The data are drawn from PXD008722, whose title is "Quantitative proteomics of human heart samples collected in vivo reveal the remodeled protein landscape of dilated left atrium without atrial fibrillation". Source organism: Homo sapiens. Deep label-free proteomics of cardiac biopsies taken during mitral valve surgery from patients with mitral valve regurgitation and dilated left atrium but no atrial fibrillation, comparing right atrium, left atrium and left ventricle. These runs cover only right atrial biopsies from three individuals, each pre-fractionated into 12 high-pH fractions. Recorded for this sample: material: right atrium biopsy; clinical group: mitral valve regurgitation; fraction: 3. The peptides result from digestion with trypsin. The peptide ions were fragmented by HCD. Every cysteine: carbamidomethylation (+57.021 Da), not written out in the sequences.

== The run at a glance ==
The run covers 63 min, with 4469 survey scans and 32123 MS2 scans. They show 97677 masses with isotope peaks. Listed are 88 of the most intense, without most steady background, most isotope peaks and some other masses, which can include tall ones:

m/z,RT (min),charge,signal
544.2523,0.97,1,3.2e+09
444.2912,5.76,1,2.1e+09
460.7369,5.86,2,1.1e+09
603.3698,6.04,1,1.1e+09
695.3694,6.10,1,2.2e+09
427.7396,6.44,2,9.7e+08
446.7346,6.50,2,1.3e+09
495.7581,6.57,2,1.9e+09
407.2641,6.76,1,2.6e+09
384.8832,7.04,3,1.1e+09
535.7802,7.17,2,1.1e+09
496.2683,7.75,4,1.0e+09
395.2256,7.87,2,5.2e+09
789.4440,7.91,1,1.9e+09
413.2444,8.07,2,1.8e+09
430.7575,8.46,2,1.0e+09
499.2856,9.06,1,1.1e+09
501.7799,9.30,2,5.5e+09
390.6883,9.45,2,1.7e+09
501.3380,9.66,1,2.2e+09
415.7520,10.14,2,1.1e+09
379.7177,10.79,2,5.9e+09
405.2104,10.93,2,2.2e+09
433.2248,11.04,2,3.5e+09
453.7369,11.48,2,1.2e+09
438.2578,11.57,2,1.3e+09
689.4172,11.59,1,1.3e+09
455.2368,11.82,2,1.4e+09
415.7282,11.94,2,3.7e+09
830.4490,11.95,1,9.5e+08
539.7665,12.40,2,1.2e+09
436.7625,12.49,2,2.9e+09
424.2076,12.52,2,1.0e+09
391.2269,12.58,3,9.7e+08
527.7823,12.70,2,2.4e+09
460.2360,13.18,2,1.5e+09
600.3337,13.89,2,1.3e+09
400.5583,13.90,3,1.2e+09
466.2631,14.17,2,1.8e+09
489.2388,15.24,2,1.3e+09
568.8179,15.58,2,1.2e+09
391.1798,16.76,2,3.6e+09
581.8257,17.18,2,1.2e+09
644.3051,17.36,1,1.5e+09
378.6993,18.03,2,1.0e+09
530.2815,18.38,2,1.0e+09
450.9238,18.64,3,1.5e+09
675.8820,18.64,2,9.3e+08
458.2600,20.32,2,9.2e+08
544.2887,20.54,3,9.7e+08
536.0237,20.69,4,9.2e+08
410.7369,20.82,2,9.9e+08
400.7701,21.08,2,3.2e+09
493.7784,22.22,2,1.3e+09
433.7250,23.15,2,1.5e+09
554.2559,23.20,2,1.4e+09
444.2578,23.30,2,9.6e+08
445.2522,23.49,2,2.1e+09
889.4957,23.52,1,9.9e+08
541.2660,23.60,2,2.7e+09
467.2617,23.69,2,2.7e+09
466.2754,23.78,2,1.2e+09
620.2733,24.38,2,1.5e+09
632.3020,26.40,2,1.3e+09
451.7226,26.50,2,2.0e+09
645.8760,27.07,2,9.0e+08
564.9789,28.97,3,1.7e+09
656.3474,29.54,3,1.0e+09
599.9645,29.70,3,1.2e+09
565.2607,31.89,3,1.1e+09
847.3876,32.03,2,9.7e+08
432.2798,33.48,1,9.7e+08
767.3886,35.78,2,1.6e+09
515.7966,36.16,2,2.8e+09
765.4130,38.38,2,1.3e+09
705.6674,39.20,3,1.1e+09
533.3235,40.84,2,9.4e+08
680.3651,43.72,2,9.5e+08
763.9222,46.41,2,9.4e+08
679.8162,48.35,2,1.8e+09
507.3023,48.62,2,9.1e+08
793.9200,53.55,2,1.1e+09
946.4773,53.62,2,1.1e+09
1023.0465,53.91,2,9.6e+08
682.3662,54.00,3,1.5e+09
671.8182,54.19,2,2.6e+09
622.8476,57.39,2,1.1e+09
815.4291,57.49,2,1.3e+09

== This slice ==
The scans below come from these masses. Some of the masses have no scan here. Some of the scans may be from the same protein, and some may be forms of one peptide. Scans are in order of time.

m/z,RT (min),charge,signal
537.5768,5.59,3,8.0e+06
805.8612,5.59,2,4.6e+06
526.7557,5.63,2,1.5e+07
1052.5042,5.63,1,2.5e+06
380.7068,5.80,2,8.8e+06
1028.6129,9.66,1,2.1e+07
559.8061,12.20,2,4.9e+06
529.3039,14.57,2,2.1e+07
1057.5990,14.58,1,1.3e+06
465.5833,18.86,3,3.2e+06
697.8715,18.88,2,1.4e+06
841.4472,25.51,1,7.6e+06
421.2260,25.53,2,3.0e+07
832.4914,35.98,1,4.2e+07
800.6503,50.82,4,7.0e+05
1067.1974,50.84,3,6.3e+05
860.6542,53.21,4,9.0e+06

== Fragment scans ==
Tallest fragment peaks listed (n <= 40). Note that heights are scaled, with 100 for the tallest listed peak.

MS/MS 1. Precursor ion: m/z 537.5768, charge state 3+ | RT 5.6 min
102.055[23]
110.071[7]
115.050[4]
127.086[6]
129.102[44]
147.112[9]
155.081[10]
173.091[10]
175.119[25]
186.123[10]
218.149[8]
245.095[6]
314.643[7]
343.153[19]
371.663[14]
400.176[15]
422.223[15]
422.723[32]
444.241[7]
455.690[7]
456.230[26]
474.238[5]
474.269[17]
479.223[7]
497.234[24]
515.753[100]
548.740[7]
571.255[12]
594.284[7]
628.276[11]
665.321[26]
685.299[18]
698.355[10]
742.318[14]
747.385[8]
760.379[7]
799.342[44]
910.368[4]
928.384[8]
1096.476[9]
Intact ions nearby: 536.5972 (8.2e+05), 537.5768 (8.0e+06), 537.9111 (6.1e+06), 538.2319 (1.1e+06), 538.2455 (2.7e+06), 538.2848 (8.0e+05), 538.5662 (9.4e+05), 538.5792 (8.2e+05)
Candidate: EAGKEPAEGGGGDGSHR [99%]
Fragment matches:
mz,ion
102.055,a1
110.071,imm H
115.050,GG internal
173.091,a2
175.119,y1
186.123,GK internal
314.643,y6²⁺
343.153,y7²⁺
371.663,y8²⁺
400.176,y9²⁺
455.690,y10-H2O²⁺
456.230,y4
497.234,b5-H2O
548.740,y12²⁺
571.255,y5
594.284,b6-H2O
628.276,y6
665.321,b7-H2O
685.299,y7
742.318,y8
799.342,y9
910.368,y10-H2O
928.384,y10
1096.476,y12

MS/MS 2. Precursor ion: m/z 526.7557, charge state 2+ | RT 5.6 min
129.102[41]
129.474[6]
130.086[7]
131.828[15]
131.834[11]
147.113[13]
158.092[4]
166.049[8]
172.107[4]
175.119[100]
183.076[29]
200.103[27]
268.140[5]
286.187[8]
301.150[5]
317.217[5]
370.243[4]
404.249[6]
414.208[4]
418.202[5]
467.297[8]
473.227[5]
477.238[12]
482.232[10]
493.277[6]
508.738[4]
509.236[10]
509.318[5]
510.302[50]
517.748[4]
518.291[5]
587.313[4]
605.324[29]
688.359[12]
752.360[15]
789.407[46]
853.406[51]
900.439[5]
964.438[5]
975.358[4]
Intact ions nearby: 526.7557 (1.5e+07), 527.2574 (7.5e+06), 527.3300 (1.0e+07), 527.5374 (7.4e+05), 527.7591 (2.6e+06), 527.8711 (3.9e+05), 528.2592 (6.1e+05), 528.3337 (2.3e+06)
Candidate: AQTM[+15.9949]SNSGIK [99%]
Fragment matches:
mz,ion
129.102,y1-H2O
130.086,y1-NH3
147.113,y1
172.107,a2
183.076,b2-NH3
200.103,b2
301.150,b3
317.217,y3
404.249,y4
418.202,y8-H2O²⁺
482.232,y9-H2O²⁺
517.748,parent-H2O²⁺
518.291,y5
587.313,y6-H2O
605.324,y6
688.359,y7-CH4SO
752.360,y7
789.407,y8-CH4SO
853.406,y8
964.438,y9-NH3

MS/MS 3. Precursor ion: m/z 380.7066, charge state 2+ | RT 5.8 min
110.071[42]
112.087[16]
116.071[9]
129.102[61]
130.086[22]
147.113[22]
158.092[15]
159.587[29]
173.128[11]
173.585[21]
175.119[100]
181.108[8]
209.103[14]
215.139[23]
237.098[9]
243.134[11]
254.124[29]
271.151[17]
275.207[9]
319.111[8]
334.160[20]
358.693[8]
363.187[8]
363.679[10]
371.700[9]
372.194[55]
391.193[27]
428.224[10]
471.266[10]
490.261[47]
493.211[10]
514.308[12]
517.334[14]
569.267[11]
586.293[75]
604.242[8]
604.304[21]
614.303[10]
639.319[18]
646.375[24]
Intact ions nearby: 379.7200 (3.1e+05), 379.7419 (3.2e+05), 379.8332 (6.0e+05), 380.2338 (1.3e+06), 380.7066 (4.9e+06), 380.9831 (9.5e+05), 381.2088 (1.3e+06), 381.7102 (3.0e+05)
Candidate: unidentified

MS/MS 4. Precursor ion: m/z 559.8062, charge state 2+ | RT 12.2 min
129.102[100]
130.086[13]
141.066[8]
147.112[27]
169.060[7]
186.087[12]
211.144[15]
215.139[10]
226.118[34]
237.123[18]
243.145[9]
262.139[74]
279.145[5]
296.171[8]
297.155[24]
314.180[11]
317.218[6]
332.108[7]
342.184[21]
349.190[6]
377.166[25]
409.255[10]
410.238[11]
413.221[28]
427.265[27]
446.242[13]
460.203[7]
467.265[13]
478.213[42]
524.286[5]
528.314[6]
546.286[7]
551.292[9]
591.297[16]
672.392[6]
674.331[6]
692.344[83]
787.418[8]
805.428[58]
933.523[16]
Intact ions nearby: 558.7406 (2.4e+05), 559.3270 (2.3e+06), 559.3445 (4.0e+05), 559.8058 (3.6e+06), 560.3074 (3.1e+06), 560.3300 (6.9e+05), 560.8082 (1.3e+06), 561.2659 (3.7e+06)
Candidate: ANKITITN[+0.9840]DK [99%]
Fragment matches:
mz,ion
129.102,y1-H2O
130.086,y1-NH3
147.112,y1
169.060,b2-NH3
186.087,b2
215.139,IT internal
243.145,NK internal
262.139,y2
296.171,b3-H2O
297.155,b3-NH3
314.180,b3
332.108,TN[+0.9840]D internal
377.166,y3
409.255,b4-H2O
410.238,b4-NH3
427.265,b4
460.203,y4-H2O
467.265,y8²⁺
478.213,y4
524.286,y9²⁺
528.314,b5
551.292,parent-NH3²⁺
591.297,y5
674.331,y6-H2O
692.344,y6
787.418,y7-H2O
805.428,y7
933.523,y8

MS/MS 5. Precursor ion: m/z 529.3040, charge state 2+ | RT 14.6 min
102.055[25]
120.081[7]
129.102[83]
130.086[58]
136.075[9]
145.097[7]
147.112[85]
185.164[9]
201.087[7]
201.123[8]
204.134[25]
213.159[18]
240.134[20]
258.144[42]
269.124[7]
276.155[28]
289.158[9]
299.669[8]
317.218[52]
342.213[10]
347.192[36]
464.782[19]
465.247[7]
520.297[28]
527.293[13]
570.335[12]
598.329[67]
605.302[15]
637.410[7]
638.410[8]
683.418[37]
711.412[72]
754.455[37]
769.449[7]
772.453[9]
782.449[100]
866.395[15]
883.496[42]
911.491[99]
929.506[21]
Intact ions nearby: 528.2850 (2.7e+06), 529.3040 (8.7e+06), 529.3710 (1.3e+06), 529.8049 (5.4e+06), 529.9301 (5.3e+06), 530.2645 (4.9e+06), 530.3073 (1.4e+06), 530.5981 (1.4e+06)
Candidate: ERLQAIAEK [99%]
Fragment matches:
mz,ion
102.055,a1
129.102,y1-H2O
130.086,y1-NH3
147.112,y1
201.087,AE internal
258.144,y2-H2O
269.124,b2-NH3
276.155,y2
299.669,b5²⁺
347.192,y3
464.782,y8²⁺
520.297,parent-H2O²⁺
527.293,b4
570.335,a5
598.329,b5
683.418,a6
711.412,b6
754.455,a7
772.453,y7
782.449,b7
883.496,a8
911.491,b8

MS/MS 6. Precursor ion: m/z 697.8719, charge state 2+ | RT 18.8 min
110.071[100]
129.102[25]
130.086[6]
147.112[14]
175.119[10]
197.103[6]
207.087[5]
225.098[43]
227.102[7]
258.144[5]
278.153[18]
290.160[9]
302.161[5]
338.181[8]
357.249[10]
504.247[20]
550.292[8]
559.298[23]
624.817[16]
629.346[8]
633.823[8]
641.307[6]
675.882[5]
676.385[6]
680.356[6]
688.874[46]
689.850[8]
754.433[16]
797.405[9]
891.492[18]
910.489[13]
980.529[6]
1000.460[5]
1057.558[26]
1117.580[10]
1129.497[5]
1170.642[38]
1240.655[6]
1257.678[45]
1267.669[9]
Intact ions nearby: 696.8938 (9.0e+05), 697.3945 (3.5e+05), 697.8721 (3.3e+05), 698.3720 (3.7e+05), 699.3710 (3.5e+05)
Candidate: HSLFIRHPEMK [99%]
Fragment matches:
mz,ion
110.071,imm H
129.102,y1-H2O
130.086,y1-NH3
147.112,y1
197.103,a2
207.087,b2-H2O
225.098,b2
227.102,PE internal
278.153,y2
338.181,b3
504.247,y4
550.292,b9-H2O²⁺
559.298,b9²⁺
624.817,b10²⁺
629.346,y10²⁺
641.307,y5
754.433,b6
797.405,y6
891.492,b7
910.489,y7
1057.558,y8
1117.580,b9
1170.642,y9
1240.655,y10-NH3
1257.678,y10

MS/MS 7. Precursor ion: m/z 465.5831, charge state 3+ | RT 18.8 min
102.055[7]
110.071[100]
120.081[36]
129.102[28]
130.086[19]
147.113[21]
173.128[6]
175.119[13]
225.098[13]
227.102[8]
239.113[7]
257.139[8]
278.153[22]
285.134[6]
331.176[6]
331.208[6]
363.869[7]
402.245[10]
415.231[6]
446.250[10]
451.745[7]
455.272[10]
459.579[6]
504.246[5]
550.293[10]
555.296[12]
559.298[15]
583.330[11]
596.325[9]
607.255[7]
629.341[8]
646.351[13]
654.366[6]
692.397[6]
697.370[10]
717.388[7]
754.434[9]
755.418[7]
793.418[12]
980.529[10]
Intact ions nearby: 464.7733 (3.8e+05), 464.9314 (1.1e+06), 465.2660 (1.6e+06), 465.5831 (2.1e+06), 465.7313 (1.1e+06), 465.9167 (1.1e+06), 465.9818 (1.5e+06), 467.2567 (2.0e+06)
The same neutral mass as scan 6, in a different charge state and at about the same time. The peaks in common include scan 6's b2, b6, b9²⁺, y1, y2, y4 and y10²⁺.
Candidate: HSLFIRHPEMK [99%]
Fragment matches:
mz,ion
102.055,imm E
110.071,imm H
120.081,imm F
129.102,y1-H2O
130.086,y1-NH3
147.113,y1
225.098,b2
227.102,PE internal
278.153,y2
446.250,b7²⁺
459.579,parent-H2O³⁺
504.246,y4
550.293,b9-H2O²⁺
559.298,b9²⁺
629.341,y10²⁺
754.434,b6

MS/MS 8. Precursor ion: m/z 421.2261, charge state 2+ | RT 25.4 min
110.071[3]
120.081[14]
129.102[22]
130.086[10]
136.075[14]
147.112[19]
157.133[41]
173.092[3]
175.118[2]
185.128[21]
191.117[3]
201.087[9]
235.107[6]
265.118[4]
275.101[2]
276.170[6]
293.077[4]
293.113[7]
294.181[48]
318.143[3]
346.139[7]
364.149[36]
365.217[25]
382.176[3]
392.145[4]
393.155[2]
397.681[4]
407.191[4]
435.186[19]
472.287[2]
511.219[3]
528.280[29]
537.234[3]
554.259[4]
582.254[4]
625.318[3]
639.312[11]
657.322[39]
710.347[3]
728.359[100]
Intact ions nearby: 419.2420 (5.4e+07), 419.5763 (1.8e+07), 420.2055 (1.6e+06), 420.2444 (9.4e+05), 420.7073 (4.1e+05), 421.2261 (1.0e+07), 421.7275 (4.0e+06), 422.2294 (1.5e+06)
Candidate: IAEYAFK [99%]
Fragment matches:
mz,ion
120.081,imm F
129.102,y1-H2O
130.086,y1-NH3
136.075,imm Y
147.112,y1
157.133,a2
173.092,AE-CO internal
185.128,b2
201.087,AE internal
235.107,YA internal
265.118,EY-CO internal
275.101,EY-H2O internal
276.170,y2-H2O
293.113,EY internal
294.181,y2
346.139,AEY-H2O internal
364.149,AEY internal
365.217,y3
382.176,YAF internal
435.186,AEYA internal
511.219,EYAF internal
528.280,y4
639.312,y5-H2O
657.322,y5
710.347,y6-H2O
728.359,y6

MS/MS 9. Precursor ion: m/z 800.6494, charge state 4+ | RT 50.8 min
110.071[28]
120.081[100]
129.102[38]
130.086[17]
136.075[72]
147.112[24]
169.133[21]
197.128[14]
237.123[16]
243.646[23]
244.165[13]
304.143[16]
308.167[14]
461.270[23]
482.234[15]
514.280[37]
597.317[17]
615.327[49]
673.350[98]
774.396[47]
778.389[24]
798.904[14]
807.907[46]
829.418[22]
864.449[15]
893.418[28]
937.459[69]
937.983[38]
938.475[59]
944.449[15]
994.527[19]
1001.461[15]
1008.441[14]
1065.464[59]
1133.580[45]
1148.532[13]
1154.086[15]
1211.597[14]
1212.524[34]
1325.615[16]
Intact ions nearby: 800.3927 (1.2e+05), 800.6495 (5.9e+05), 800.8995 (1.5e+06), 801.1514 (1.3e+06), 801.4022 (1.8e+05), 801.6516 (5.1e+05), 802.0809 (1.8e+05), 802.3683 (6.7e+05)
Candidate: RM[+15.9949]PITYDN[+0.9840]GFLFIHTDKPVYTPDQSVK [98%]
Fragment matches:
mz,ion
110.071,imm H
120.081,imm F
129.102,y1-H2O
130.086,y1-NH3
136.075,imm Y
147.112,y1
169.133,PV-CO internal
197.128,PV internal
304.143,b2
308.167,b5²⁺
461.270,y4
482.234,HTDK internal
514.280,b4
597.317,b5-H2O
615.327,b5
673.350,y6
774.396,y7
778.389,b6
798.904,y14-H2O²⁺
807.907,y14²⁺
829.418,b7-CH4SO
864.449,y15²⁺
893.418,b7
937.459,y8
937.983,y16²⁺
944.449,b8-CH4SO
994.527,y17²⁺
1001.461,b9-CH4SO
1008.441,b8
1065.464,b9
1133.580,y10
1148.532,b10-CH4SO
1154.086,y20²⁺
1211.597,y21²⁺
1212.524,b10
1325.615,b11

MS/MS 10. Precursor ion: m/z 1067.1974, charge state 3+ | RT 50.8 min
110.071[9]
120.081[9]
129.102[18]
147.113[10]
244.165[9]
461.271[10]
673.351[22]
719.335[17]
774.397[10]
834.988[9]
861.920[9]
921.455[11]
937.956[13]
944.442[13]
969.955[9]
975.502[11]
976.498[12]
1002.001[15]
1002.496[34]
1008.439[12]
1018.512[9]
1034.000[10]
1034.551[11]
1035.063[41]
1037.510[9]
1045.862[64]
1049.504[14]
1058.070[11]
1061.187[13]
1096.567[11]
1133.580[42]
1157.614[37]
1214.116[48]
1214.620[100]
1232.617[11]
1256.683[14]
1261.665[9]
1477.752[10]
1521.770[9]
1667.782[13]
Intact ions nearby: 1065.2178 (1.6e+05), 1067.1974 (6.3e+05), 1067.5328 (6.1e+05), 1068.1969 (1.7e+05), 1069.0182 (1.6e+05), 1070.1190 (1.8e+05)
Same neutral mass as scan 9, in a different charge state and at about the same time. Recurring here: scan 9's b8, y1, y4, y6, y7 and y10.
Candidate: RM[+15.9949]PITYDN[+0.9840]GFLFIHTDKPVYTPDQSVK [80%]; RMP[+15.9949]ITYDN[+0.9840]GFLFIHTDKPVYTPDQSVK [5%]
The fragments leave the site open.
Fragment matches (first sequence):
mz,ion
110.071,imm H
120.081,imm F
129.102,y1-H2O
147.113,y1
461.271,y4
673.351,y6
774.397,y7
861.920,b14²⁺
944.442,b8-CH4SO
969.955,b16²⁺
1008.439,b8
1018.512,y9-H2O
1034.000,b17²⁺
1045.862,parent-CH4SO³⁺
1061.187,parent-H2O³⁺
1096.567,y19²⁺
1133.580,y10
1261.665,y11
1477.752,y13
1521.770,b13-CH4SO

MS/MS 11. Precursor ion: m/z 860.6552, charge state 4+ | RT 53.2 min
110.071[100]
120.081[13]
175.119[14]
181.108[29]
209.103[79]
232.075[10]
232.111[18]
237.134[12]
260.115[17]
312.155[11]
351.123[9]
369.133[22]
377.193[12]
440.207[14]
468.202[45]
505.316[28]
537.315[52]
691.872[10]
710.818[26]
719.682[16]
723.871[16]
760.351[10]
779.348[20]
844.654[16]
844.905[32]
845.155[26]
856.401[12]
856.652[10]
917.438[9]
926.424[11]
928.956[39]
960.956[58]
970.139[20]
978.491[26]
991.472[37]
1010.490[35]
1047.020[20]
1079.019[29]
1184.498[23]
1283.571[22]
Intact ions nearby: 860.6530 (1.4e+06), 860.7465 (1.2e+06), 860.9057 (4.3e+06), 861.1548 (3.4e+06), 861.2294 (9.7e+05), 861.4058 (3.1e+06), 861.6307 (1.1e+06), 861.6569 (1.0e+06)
Candidate: HACVPVDFEEVHVSSNADEEDIRNAIM[+15.9949]AIR [90%]
Fragment matches:
mz,ion
110.071,imm H
120.081,imm F
175.119,y1
181.108,a2
209.103,b2
232.075,AC internal
237.134,VH internal
312.155,PVD internal
351.123,b3-H2O
369.133,b3
440.207,a4
468.202,b4
505.316,y9-CH4SO²⁺
537.315,y9²⁺
691.872,y12-CH4SO²⁺
710.818,b12²⁺
719.682,y19³⁺
723.871,y12²⁺
760.351,b13²⁺
779.348,b7
844.654,parent-CH4SO⁴⁺
844.905,parent-CH4SO⁴⁺ iso1
845.155,parent-CH4SO⁴⁺ iso2
856.401,parent-NH3⁴⁺
856.652,parent-NH3⁴⁺ iso1
917.438,y16²⁺
926.424,b8
928.956,y17-CH4SO²⁺
960.956,y17²⁺
978.491,y18-CH4SO²⁺
991.472,y26³⁺
1010.490,y18²⁺
1047.020,y19-CH4SO²⁺
1079.019,y19²⁺
1184.498,b10
1283.571,b11

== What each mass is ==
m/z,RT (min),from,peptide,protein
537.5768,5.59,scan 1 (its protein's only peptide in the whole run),EAGKEPAEGGGGDGSHR,VAT1L (rests on one peptide)
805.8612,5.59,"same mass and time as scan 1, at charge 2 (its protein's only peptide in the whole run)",EAGKEPAEGGGGDGSHR,VAT1L (rests on one peptide)
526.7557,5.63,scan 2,AQTM[+15.9949]SNSGIK,AIMP1
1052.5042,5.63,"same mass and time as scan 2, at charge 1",AQTM[+15.9949]SNSGIK,AIMP1
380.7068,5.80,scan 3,unassigned,-
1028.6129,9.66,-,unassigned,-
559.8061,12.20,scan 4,ANKITITN[+0.9840]DK,HSPA1A (or a close relative)
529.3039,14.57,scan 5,ERLQAIAEK,PALM2AKAP2 (or a close relative)
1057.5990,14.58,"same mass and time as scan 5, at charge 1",ERLQAIAEK,PALM2AKAP2 (or a close relative)
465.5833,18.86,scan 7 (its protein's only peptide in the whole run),HSLFIRHPEMK,CREG1 (rests on one peptide)
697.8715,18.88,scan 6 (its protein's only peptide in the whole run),HSLFIRHPEMK,CREG1 (rests on one peptide)
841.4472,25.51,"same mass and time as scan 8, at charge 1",IAEYAFK,IDH3G
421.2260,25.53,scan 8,IAEYAFK,IDH3G
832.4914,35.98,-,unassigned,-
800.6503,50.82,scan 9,RM[+15.9949]PITYDN[+0.9840]GFLFIHTDKPVYTPDQSVK,C5
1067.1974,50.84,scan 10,RM[+15.9949]PITYDN[+0.9840]GFLFIHTDKPVYTPDQSVK (site uncertain),C5
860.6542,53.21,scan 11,HACVPVDFEEVHVSSNADEEDIRNAIM[+15.9949]AIR,IDH3G

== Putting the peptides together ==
- Scans 8 and 11: 2 peptides of Isocitrate dehydrogenase [NAD] subunit gamma, mitochondrial (IDH3G, P51553). These scans cover residues 79-108 and 200-206 of its 393 residues.